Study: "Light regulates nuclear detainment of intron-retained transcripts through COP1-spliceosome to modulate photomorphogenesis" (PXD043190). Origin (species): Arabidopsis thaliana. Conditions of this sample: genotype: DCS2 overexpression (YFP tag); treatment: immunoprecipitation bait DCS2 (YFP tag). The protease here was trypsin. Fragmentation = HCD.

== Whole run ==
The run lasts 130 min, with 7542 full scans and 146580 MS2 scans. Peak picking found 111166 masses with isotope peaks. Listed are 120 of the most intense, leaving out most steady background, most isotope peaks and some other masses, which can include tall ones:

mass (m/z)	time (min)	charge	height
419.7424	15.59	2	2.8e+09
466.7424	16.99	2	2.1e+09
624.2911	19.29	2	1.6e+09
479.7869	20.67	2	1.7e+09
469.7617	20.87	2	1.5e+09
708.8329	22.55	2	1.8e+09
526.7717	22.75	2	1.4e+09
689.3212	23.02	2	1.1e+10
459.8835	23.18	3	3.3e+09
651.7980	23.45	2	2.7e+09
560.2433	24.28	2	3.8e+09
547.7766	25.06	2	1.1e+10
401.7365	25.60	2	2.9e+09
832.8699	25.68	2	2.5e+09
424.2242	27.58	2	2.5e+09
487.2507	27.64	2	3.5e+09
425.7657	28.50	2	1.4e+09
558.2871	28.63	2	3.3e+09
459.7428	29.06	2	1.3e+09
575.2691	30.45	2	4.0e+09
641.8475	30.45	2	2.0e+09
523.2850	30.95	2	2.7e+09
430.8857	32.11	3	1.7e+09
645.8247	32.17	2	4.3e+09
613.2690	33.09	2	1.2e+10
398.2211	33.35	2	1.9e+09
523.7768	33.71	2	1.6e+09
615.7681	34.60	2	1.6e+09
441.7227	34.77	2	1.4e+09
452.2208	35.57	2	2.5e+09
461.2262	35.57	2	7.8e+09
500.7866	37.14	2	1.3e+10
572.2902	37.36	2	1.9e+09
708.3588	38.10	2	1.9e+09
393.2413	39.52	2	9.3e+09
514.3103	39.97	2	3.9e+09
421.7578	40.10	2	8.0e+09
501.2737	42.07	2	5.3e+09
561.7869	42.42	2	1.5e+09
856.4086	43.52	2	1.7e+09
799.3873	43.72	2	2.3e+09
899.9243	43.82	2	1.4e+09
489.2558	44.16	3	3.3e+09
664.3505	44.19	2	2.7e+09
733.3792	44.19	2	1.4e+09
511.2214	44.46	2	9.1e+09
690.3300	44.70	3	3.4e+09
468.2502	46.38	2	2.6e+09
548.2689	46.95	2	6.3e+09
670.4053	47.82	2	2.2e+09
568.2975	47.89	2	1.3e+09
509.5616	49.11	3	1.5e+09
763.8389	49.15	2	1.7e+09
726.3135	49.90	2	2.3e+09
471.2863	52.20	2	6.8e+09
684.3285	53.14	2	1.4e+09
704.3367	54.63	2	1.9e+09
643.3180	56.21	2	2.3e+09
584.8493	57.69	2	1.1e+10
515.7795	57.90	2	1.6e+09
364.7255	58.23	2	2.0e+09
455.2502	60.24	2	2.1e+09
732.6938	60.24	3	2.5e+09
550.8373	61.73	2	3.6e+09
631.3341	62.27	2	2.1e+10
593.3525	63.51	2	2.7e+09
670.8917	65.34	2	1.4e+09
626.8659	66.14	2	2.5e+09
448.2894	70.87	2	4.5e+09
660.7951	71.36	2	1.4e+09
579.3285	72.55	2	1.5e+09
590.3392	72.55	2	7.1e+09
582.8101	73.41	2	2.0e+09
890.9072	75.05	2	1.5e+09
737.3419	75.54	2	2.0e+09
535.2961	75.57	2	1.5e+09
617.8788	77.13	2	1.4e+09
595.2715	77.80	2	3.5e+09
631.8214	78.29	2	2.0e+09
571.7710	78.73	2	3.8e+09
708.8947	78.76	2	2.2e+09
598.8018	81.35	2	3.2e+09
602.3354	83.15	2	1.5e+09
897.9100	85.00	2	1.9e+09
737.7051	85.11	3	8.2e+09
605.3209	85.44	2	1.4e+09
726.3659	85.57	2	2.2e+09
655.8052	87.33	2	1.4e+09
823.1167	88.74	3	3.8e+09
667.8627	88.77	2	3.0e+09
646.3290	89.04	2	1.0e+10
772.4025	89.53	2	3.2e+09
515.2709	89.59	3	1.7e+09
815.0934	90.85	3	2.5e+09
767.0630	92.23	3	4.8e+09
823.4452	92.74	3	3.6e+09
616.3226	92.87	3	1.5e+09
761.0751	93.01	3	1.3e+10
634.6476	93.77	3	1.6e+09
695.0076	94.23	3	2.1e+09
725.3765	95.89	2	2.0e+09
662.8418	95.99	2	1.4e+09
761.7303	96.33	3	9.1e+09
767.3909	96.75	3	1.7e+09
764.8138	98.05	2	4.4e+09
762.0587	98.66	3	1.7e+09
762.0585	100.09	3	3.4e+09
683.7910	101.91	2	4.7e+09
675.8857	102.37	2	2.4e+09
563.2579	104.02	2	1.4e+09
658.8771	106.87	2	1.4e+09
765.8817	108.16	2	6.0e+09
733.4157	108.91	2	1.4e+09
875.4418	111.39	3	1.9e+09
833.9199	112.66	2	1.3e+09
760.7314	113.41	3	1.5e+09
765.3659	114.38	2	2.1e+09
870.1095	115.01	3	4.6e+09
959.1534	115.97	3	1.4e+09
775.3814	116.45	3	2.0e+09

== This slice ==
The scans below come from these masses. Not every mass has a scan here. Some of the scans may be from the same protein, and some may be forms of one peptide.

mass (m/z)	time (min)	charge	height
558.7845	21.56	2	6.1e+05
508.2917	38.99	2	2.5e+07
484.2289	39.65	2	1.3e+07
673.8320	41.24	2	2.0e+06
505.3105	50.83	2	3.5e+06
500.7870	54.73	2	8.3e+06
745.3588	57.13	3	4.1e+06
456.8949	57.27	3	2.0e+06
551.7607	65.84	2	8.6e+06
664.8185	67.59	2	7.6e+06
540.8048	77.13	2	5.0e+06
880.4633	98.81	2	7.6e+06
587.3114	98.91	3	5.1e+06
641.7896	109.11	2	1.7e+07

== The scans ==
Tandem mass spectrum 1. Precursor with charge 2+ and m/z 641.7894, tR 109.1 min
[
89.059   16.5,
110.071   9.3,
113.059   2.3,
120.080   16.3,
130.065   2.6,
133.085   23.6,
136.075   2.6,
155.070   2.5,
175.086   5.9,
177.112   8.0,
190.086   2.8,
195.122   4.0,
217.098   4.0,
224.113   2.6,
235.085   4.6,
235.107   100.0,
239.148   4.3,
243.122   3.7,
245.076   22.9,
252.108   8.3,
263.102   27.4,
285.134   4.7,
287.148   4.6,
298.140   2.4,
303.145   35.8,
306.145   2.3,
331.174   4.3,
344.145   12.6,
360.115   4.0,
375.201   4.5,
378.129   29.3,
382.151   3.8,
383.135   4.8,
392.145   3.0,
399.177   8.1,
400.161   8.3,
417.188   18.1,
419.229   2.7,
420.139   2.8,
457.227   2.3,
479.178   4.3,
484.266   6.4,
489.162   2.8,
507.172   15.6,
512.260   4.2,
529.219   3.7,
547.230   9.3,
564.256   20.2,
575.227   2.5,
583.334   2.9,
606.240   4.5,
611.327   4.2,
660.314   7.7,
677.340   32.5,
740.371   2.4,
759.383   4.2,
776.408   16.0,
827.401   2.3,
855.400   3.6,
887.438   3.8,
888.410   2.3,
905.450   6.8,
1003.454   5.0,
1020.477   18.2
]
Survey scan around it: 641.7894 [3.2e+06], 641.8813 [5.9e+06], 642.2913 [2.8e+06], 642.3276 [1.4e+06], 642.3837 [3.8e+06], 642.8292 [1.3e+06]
Peaks accounted for: 303.145 (y2), 417.188 (y3), 564.256 (y4), 677.340 (y5), 776.408 (y6), 905.450 (y7), 1020.477 (y8), 263.102 (b2), 378.129 (b3), 507.172 (b4), 606.240 (b5), 285.134 (y2-18), 399.177 (y3-18), 400.161 (y3-17), 547.230 (y4-17), 660.314 (y5-17), 759.383 (y6-17), 887.438 (y7-18), 1003.454 (y8-17), 360.115 (b3-18), 489.162 (b4-18), 235.107 (a2), 479.178 (a4), 224.113 (internal NH-28), 245.076 (internal DE), 252.108 (internal NH), 344.145 (internal DEV), 375.201 (internal LFN), 392.145 (internal FDE), 457.227 (internal DEVL), 512.260 (internal LFNH), 110.071 (immonium H), 120.080 (immonium F)
Sequence: DFDEVLFNHF
How sure: 0.99
Also possible: none

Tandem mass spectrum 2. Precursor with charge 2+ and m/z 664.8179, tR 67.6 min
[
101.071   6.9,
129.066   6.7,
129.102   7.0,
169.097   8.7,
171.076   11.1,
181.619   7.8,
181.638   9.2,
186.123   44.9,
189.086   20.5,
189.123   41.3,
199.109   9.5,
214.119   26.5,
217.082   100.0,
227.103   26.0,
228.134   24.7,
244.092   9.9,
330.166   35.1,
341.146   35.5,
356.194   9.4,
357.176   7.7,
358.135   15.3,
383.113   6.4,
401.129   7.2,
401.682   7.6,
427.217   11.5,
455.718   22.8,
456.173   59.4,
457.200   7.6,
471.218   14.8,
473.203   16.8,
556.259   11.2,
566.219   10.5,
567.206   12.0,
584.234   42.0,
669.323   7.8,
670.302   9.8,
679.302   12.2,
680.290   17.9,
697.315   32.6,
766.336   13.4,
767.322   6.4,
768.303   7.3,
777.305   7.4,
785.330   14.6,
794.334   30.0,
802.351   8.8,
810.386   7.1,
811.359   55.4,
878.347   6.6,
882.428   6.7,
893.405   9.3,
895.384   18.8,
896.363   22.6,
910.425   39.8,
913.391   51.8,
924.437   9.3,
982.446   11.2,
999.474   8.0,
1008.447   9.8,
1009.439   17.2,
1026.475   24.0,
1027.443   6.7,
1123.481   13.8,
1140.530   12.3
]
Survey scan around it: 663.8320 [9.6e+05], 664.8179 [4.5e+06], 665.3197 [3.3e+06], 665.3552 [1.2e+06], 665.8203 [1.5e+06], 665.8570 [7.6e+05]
Peaks accounted for: 189.123 (y2), 999.474 (y9), 217.082 (b2), 330.166 (b3), 427.217 (b4), 556.259 (b5), 670.302 (b6), 785.330 (b7), 913.391 (b8), 1026.475 (b9), 982.446 (y9-17), 767.322 (b7-18), 768.303 (b7-17), 895.384 (b8-18), 896.363 (b8-17), 1009.439 (b9-17), 1123.481 (b10-17), 189.086 (a2), 341.146 (internal PEN), 356.194 (internal QLN), 357.176 (internal DQL), 358.135 (internal NDQ), 456.173 (internal PEND), 471.218 (internal NDQL), 584.234 (internal PENDQ), 697.315 (internal PENDQL), 101.071 (immonium Q)
Sequence: TDLPENDQLNVA
How sure: 0.99
Also possible: none

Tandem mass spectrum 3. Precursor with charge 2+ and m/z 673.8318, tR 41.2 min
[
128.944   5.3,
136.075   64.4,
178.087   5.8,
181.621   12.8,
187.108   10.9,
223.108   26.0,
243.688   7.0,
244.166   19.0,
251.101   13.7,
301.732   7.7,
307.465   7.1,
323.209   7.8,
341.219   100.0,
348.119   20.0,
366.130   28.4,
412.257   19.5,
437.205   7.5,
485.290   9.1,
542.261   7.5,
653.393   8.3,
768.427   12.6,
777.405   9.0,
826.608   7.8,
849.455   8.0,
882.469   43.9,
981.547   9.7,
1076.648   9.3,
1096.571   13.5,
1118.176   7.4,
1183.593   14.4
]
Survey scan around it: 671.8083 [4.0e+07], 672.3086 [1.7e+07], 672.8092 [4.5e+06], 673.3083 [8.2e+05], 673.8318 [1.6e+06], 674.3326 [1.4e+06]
Peaks accounted for: 244.166 (y2), 341.219 (y3), 412.257 (y4), 653.393 (y6), 768.427 (y7), 882.469 (y8), 981.547 (y9), 1096.571 (y10), 1183.593 (y11), 251.101 (b2), 366.130 (b3), 323.209 (y3-18), 348.119 (b3-18), 223.108 (a2), 136.075 (immonium Y)
Sequence: YSDVNDLQAPPK
How sure: 0.99
Also possible: none

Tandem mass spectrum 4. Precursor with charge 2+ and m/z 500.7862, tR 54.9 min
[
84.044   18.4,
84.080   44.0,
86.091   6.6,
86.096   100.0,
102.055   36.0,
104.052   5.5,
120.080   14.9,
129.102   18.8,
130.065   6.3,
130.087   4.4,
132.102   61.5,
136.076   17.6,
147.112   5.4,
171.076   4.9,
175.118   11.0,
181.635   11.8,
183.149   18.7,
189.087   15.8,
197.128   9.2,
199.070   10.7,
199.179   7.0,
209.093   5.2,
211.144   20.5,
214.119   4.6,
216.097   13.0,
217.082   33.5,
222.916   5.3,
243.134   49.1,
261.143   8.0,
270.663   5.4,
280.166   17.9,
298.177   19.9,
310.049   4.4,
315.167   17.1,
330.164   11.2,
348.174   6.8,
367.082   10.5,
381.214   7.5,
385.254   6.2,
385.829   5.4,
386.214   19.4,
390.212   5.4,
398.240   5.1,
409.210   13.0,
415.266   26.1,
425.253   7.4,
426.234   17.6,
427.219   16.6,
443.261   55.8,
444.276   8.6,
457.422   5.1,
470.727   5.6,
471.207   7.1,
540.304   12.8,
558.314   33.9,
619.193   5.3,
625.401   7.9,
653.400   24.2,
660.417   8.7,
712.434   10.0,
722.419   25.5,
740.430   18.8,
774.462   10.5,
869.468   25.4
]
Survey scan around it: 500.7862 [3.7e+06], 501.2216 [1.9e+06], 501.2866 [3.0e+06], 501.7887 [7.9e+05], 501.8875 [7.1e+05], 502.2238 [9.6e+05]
Peaks accounted for: 132.102 (y1), 261.143 (y2), 348.174 (y3), 558.314 (y5), 443.261 (b4), 540.304 (b5), 270.663 (b5^2+), 653.400 (b6), 740.430 (b7), 869.468 (b8), 243.134 (y2-18), 330.164 (y3-18), 425.253 (b4-18), 426.234 (b4-17), 722.419 (b7-18), 415.266 (a4), 625.401 (a6), 712.434 (a7), 183.149 (internal PL-28), 189.087 (internal SE-28), 197.128 (internal VP), 199.070 (internal SE-18), 211.144 (internal PL), 214.119 (internal NV), 216.097 (internal TN), 217.082 (internal SE), 280.166 (internal PLS-18), 298.177 (internal PLS), 315.167 (internal TNV), 427.219 (internal PLSE), 84.044 (immonium E-18), 84.080 (immonium K-17), 86.096 (immonium L/I), 102.055 (immonium E)
Sequence: KTNVPLSEL
How sure: 0.98
Also possible: none

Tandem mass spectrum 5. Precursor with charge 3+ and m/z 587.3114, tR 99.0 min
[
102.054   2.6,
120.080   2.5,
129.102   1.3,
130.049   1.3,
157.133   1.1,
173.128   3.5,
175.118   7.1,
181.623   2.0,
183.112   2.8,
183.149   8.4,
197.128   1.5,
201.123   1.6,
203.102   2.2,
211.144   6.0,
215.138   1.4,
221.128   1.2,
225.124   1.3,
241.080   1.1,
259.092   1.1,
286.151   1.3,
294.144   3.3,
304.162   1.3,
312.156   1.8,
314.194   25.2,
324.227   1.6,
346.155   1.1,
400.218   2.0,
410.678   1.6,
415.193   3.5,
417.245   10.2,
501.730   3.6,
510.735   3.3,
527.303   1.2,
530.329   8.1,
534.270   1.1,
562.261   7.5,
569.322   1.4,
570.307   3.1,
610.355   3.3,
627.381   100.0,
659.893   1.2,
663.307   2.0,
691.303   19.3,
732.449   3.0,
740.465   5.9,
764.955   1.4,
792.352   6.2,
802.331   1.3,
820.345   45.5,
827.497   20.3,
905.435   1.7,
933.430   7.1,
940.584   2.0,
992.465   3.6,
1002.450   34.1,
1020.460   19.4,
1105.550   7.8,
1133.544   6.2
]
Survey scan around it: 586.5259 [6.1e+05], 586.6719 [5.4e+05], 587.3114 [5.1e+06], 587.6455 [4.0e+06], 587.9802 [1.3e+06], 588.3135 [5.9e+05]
Peaks accounted for: 175.118 (y1), 304.162 (y2), 417.245 (y3), 530.329 (y4), 627.381 (y5), 314.194 (y5^2+), 740.465 (y6), 827.497 (y7), 940.584 (y8), 286.151 (b2), 415.193 (b3), 562.261 (b4), 691.303 (b5), 346.155 (b5^2+), 820.345 (b6), 410.678 (b6^2+), 933.430 (b7), 1020.460 (b8), 510.735 (b8^2+), 1133.544 (b9), 400.218 (y3-17), 610.355 (y5-17), 802.331 (b6-18), 1002.450 (b8-18), 501.730 (b8-18^2+), 534.270 (a4), 663.307 (a5), 792.352 (a6), 905.435 (a7), 992.465 (a8), 1105.550 (a9), 173.128 (internal IS-28), 183.112 (internal IS-18), 183.149 (internal IP-28), 201.123 (internal IS), 211.144 (internal IP), 241.080 (internal EE-18), 259.092 (internal EE), 324.227 (internal IPI), 102.054 (immonium E), 120.080 (immonium F)
Sequence: REEFEEISIPILER
How sure: 0.99
Also possible: none

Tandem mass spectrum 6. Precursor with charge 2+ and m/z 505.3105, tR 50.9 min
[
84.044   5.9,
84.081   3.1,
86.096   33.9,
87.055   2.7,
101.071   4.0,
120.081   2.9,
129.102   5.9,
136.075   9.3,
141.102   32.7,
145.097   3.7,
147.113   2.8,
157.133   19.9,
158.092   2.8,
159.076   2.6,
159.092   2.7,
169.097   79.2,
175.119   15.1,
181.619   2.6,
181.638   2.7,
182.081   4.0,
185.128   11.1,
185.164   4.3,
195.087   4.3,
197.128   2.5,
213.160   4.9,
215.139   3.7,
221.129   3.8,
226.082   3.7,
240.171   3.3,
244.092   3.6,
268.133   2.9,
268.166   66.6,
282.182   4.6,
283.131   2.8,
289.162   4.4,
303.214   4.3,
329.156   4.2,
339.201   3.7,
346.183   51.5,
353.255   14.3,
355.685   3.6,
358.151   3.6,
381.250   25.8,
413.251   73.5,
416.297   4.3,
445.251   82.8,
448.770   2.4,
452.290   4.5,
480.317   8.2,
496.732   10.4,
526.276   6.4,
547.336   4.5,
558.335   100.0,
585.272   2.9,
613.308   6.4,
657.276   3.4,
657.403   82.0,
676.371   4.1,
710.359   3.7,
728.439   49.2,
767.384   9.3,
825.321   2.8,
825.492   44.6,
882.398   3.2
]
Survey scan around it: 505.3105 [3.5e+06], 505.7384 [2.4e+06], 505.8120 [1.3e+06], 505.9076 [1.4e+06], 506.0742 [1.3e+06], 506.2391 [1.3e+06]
Peaks accounted for: 175.119 (y1), 289.162 (y3), 346.183 (y4), 445.251 (y5), 558.335 (y6), 657.403 (y7), 728.439 (y8), 825.492 (y9), 413.251 (y9^2+), 448.770 (y10^2+), 185.128 (b2), 282.182 (b3), 452.290 (b5), 158.092 (y1-17), 329.156 (y4-17), 157.133 (a2), 141.102 (internal AP-28), 169.097 (internal AP), 185.164 (internal VI-28), 213.160 (internal VI), 268.166 (internal PAV), 339.201 (internal APAV), 381.250 (internal PAVI), 480.317 (internal PAVIV), 86.096 (immonium L/I)
Sequence: LAPAVIVGGGR
How sure: 0.99
Also possible: none

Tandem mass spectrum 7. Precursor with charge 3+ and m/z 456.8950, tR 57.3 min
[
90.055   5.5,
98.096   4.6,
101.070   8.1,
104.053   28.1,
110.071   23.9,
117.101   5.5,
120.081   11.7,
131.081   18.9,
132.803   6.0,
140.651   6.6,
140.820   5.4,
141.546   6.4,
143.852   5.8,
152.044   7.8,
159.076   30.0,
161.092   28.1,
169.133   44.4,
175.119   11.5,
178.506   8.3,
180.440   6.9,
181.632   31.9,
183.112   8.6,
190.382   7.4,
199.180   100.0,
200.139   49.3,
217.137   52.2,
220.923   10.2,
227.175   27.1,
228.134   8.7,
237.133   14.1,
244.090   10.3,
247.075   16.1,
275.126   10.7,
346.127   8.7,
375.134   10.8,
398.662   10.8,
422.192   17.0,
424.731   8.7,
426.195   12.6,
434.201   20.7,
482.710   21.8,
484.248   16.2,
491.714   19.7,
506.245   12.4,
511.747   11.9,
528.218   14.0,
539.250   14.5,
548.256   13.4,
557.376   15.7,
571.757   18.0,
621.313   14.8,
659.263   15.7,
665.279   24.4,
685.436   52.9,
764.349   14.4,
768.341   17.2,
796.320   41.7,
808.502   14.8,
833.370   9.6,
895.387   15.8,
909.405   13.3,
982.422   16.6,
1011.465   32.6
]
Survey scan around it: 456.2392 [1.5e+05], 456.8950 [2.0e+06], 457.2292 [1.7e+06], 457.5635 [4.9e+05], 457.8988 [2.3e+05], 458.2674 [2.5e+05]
Peaks accounted for: 90.055 (y1), 161.092 (y2), 484.248 (y5), 621.313 (y6), 1011.465 (y9), 571.757 (y10^2+), 227.175 (b2), 511.747 (b8^2+), 199.180 (a2), 375.134 (internal MDQ), 422.192 (internal FHH), 528.218 (internal DQFH), 101.070 (immonium Q), 104.053 (immonium M), 110.071 (immonium H), 120.081 (immonium F)
Sequence: ILMDQFHHVSAA
How sure: 0.50
Also possible: LLMDQFHHVSAA, probability 0.50

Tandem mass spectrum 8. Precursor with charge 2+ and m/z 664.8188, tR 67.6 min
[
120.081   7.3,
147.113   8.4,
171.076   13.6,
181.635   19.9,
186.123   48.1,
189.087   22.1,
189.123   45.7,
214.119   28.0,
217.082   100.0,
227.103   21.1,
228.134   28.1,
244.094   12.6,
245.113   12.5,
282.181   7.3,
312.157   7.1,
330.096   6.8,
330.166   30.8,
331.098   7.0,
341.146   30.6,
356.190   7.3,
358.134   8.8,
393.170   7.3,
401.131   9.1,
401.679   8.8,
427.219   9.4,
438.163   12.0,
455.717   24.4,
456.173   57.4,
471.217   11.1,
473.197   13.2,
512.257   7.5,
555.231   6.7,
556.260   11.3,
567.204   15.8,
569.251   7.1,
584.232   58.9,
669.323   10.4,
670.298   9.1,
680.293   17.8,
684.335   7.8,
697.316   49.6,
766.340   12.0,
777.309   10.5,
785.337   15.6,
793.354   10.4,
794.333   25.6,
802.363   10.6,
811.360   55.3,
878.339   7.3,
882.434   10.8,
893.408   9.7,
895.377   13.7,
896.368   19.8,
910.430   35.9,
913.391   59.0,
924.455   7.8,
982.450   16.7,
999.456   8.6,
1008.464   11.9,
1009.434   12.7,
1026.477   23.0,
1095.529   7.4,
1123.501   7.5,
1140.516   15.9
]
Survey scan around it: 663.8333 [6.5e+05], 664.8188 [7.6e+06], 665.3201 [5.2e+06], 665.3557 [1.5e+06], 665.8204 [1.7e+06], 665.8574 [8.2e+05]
Same precursor as scan 2 and at about the same time. Shared peaks include scan 2's b3, b4, b5, b6, b7, b8, b9 and y2.
Peaks accounted for: 189.123 (y2), 217.082 (b2), 330.166 (b3), 427.219 (b4), 556.260 (b5), 670.298 (b6), 785.337 (b7), 913.391 (b8), 1026.477 (b9), 1140.516 (b10), 982.450 (y9-17), 1095.529 (y10-17), 312.157 (b3-18), 895.377 (b8-18), 896.368 (b8-17), 1008.464 (b9-18), 1123.501 (b10-17), 189.087 (a2), 341.146 (internal PEN), 356.190 (internal QLN), 358.134 (internal NDQ), 456.173 (internal PEND), 471.217 (internal NDQL), 584.232 (internal PENDQ), 697.316 (internal PENDQL)
Sequence: TDLPENDQLNVA
How sure: 0.99
Also possible: none

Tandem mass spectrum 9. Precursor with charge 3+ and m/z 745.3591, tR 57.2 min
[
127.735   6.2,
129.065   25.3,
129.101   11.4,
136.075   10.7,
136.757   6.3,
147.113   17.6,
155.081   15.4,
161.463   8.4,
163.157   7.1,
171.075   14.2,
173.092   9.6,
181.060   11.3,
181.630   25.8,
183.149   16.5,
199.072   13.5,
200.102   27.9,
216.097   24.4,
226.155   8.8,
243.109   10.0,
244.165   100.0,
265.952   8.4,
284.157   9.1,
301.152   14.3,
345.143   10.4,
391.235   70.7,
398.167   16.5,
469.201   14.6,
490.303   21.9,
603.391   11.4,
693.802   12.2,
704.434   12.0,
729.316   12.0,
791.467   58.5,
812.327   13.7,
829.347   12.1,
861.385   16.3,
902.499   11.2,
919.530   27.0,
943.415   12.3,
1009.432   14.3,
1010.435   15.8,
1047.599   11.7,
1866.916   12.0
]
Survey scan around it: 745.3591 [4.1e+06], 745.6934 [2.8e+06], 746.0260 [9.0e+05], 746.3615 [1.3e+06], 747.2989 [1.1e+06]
Peaks accounted for: 147.113 (y1), 244.165 (y2), 391.235 (y3), 490.303 (y4), 603.391 (y5), 704.434 (y6), 791.467 (y7), 919.530 (y8), 1047.599 (y9), 129.065 (b2), 200.102 (b3), 301.152 (b4), 729.316 (b8), 129.101 (y1-18), 226.155 (y2-18), 902.499 (y8-17), 398.167 (b5-18), 469.201 (b6-18), 155.081 (internal AT-18), 173.092 (internal AT), 216.097 (internal QS), 243.109 (internal QN), 345.143 (internal TEN)
Sequence: GAATDAQNGGTENQQSTIVFPK
How sure: 0.99
Also possible: none

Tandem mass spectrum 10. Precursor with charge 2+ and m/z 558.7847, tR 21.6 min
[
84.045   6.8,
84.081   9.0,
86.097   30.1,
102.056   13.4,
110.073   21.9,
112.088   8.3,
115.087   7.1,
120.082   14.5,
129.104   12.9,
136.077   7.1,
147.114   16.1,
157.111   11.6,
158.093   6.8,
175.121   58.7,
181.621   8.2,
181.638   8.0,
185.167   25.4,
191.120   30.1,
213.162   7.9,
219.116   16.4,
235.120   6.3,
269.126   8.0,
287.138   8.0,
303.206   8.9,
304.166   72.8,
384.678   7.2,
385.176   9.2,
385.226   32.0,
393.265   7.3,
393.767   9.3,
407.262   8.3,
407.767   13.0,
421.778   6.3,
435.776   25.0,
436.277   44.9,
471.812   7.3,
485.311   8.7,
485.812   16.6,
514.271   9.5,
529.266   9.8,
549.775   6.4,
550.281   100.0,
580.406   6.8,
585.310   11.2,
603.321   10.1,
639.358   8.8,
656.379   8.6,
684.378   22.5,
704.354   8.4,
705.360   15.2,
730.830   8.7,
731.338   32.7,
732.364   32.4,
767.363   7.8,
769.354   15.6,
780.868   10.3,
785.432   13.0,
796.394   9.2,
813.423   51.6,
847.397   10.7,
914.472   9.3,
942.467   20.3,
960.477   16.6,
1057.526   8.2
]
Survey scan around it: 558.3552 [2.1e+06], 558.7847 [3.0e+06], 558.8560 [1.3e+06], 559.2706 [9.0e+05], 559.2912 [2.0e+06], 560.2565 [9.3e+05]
Peaks accounted for: 175.121 (y1), 304.166 (y2), 603.321 (y5), 732.364 (y6), 847.397 (y7), 960.477 (y8), 385.226 (b3), 514.271 (b4), 585.310 (b5), 684.378 (b6), 813.423 (b7), 942.467 (b8), 157.111 (y1-18), 158.093 (y1-17), 287.138 (y2-17), 796.394 (b7-17), 656.379 (a6), 785.432 (a7), 914.472 (a8), 550.281 (prec-17^2+), 84.045 (immonium E-18), 86.097 (immonium L/I), 102.056 (immonium E), 112.088 (immonium R-17)
Sequence: RLDEAVEER
How sure: 0.99
Also possible: none

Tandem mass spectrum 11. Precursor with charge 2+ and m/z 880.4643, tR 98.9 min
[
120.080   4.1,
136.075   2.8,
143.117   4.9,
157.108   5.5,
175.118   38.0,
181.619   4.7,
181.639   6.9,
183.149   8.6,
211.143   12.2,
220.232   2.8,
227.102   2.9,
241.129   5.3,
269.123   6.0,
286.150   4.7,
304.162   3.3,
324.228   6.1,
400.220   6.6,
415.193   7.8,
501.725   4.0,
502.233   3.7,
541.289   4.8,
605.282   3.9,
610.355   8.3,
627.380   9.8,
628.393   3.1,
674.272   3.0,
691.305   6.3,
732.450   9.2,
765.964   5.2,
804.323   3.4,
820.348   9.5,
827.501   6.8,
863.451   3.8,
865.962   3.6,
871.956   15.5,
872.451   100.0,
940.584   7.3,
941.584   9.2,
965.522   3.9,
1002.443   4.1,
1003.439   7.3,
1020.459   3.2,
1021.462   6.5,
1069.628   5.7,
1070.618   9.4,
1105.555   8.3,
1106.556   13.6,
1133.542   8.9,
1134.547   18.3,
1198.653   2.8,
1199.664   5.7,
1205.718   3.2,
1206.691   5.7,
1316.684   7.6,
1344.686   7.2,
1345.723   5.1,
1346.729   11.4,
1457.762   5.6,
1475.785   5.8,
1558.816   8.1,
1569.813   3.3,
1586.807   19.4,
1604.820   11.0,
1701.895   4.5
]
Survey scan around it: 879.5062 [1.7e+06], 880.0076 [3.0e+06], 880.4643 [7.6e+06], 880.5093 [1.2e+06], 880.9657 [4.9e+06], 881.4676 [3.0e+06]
The same neutral mass as scan 5, in a different charge state and at about the same time. The peaks in common include scan 5's b6, b8, b9, y1, y2, y5, y7 and y8.
Peaks accounted for: 175.118 (y1), 304.162 (y2), 627.380 (y5), 827.501 (y7), 940.584 (y8), 1069.628 (y9), 1198.653 (y10), 1345.723 (y11), 286.150 (b2), 415.193 (b3), 691.305 (b5), 820.348 (b6), 1020.459 (b8), 1133.542 (b9), 157.108 (y1-18), 400.220 (y3-17), 610.355 (y5-17), 1457.762 (y12-17), 1586.807 (y13-17), 269.123 (b2-17), 674.272 (b5-17), 1002.443 (b8-18), 1003.439 (b8-17), 501.725 (b8-18^2+), 1105.555 (a9), 871.956 (prec-17^2+), 324.228 (internal IPI), 120.080 (immonium F)
Sequence: REEFEEISIPILER
How sure: 0.99
Also possible: none

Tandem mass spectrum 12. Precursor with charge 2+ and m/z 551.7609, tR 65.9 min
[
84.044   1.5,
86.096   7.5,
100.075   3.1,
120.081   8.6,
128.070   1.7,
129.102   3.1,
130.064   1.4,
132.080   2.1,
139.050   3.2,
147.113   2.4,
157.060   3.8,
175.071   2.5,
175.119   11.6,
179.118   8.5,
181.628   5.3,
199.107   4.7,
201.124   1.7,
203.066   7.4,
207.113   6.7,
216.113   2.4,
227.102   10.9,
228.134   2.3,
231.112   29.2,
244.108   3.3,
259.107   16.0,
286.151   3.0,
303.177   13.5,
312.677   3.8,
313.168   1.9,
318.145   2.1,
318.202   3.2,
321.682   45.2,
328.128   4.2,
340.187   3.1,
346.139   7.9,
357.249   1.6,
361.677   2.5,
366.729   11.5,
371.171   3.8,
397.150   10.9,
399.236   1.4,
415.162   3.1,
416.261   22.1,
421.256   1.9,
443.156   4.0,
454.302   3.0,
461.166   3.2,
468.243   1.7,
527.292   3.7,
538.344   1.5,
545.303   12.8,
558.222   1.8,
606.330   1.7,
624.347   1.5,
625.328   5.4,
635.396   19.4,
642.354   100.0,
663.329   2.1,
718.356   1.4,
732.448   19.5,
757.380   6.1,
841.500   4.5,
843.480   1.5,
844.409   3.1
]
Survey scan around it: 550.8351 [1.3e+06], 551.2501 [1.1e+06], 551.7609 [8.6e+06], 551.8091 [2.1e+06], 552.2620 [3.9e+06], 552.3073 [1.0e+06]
Peaks accounted for: 175.119 (y1), 303.177 (y2), 416.261 (y3), 545.303 (y4), 642.354 (y5), 321.682 (y5^2+), 757.380 (y6), 844.409 (y7), 259.107 (b2), 346.139 (b3), 461.166 (b4), 558.222 (b5), 286.151 (y2-17), 399.236 (y3-17), 527.292 (y4-18), 624.347 (y5-18), 625.328 (y5-17), 312.677 (y5-18^2+), 313.168 (y5-17^2+), 328.128 (b3-18), 443.156 (b4-18), 84.044 (a1), 231.112 (a2), 318.145 (a3), 175.071 (internal SD-28), 199.107 (internal PE-28), 203.066 (internal SD), 227.102 (internal PE), 340.187 (internal PEL), 468.243 (internal PELQ), 86.096 (immonium L/I), 120.081 (immonium F)
Sequence: [Gln->pyro-Glu]-QFSDPELQR
How sure: 0.99
Also possible: none

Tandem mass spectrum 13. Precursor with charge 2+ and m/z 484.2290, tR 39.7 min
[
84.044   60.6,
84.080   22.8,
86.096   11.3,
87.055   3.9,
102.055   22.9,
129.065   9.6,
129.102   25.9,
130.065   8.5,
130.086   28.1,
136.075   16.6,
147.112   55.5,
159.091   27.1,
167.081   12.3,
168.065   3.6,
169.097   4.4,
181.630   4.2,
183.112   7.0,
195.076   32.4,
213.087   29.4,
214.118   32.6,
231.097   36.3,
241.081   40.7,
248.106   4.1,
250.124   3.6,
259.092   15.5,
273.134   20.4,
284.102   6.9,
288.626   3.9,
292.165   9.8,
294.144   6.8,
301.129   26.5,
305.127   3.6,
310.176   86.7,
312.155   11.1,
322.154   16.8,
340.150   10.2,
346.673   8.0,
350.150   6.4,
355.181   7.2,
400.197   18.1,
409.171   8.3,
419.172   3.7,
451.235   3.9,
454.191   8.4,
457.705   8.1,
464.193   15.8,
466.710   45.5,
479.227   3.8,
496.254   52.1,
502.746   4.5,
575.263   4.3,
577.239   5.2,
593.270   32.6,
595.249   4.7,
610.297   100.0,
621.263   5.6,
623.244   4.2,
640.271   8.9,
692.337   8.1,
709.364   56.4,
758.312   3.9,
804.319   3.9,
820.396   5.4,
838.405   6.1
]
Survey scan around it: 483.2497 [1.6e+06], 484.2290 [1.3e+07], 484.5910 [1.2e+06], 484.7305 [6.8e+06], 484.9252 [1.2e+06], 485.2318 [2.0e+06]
Peaks accounted for: 147.112 (y1), 310.176 (y2), 496.254 (y3), 610.297 (y4), 709.364 (y5), 838.405 (y6), 259.092 (b2), 129.102 (y1-18), 130.086 (y1-17), 292.165 (y2-18), 479.227 (y3-17), 593.270 (y4-17), 692.337 (y5-17), 346.673 (y5-17^2+), 820.396 (y6-18), 241.081 (b2-18), 340.150 (b3-18), 454.191 (b4-18), 640.271 (b5-18), 804.319 (b6-17), 102.055 (a1), 231.097 (a2), 214.118 (internal VN), 273.134 (internal NW-28), 301.129 (internal NW), 322.154 (internal WY-28), 350.150 (internal WY), 400.197 (internal VNW), 464.193 (internal NWY), 84.044 (immonium E-18), 84.080 (immonium K-17), 87.055 (immonium N), 136.075 (immonium Y), 159.091 (immonium W)
Sequence: EEVNWYK
How sure: 0.99
Also possible: none

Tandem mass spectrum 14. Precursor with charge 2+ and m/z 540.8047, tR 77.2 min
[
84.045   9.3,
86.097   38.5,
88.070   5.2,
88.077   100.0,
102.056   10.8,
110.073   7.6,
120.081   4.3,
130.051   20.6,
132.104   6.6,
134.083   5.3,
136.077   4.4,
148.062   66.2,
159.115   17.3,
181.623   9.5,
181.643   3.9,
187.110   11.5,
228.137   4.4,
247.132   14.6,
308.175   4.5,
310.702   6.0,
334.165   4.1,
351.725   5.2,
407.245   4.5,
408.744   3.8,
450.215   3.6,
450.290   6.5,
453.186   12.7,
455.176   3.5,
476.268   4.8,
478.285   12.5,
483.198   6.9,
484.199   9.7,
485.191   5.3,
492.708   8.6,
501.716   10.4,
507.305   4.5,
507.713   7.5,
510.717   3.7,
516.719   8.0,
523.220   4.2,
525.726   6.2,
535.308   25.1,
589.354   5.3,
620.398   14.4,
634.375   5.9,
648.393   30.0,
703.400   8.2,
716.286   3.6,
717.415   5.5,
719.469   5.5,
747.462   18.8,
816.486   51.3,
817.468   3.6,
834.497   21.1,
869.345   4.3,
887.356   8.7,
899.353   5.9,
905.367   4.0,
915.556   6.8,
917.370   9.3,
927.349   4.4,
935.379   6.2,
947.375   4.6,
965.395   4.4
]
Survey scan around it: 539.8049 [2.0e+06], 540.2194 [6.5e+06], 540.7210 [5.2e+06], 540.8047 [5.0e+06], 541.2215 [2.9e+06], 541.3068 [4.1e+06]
Peaks accounted for: 148.062 (y1), 247.132 (y2), 334.165 (y3), 228.137 (b2), 478.285 (b4), 535.308 (b5), 648.393 (b6), 747.462 (b7), 834.497 (b8), 130.051 (y1-18), 816.486 (b8-18), 817.468 (b8-17), 408.744 (b8-18^2+), 915.556 (b9-18), 450.290 (a4), 620.398 (a6), 719.469 (a7), 159.115 (internal VS-28), 187.110 (internal VS), 308.175 (internal LHG), 407.245 (internal HGIV), 84.045 (immonium E-18), 86.097 (immonium L/I), 102.056 (immonium E), 110.073 (immonium H)
Sequence: LNLHGIVSVE
How sure: 0.99
Also possible: none

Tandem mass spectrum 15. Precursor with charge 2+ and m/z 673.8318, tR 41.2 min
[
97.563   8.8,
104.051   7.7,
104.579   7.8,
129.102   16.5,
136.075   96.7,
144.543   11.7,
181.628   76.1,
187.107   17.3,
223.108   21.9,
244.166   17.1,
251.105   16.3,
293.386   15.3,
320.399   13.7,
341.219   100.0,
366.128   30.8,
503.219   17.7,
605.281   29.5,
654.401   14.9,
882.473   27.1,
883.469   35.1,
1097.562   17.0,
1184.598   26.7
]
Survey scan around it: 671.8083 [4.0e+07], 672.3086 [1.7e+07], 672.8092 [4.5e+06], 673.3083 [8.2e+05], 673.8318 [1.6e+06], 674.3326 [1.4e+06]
Same precursor as scan 3 and at about the same time. Recurring here: scan 3's b2, b3, y2, y3 and y8.
Peaks accounted for: 244.166 (y2), 341.219 (y3), 882.473 (y8), 251.105 (b2), 366.128 (b3), 129.102 (y1-18), 223.108 (a2), 136.075 (immonium Y)
Sequence: YSDVNDLQAPPK
How sure: 0.90
Also possible: none

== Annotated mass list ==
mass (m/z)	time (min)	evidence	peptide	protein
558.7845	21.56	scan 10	RLDEAVEER	B'ALPHA
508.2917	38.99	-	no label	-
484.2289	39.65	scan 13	EEVNWYK	RPL35AB (or a close relative)
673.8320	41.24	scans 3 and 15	YSDVNDLQAPPK	HSP70-15 (or a close relative)
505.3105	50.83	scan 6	LAPAVIVGGGR	Uncharacterized protein (A0A5S9UQ30)
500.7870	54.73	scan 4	KTNVPLSEL	HSP70-15 (or a close relative)
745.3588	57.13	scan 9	GAATDAQNGGTENQQSTIVFPK	HSP70-15
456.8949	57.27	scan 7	ILMDQFHHVSAA (I or L uncertain)	SQS1 (or a close relative)
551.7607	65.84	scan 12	[Gln->pyro-Glu]-QFSDPELQR	HSP70-15 (or a close relative)
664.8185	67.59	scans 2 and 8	TDLPENDQLNVA	HSP70-15
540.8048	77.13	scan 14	LNLHGIVSVE	HSP70-15 (or a close relative)
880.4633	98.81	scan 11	REEFEEISIPILER	HSP70-15 (or a close relative)
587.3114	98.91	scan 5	REEFEEISIPILER	HSP70-15 (or a close relative)
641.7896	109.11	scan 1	DFDEVLFNHF	HSP70-15 (or a close relative)

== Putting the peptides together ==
- Scans 1, 2, 3, 4, 5, 8, 9, 11, 12, 14 and 15: 8 peptides of Heat shock 70 kDa protein 15 (HSP70-15, F4HQD4). These scans cover residues 74-82, 186-197, 233-242, 300-313, 405-426, 450-461, 486-495 and 581-589 of its 831 residues. 6 of the peptides could also come from a close relative.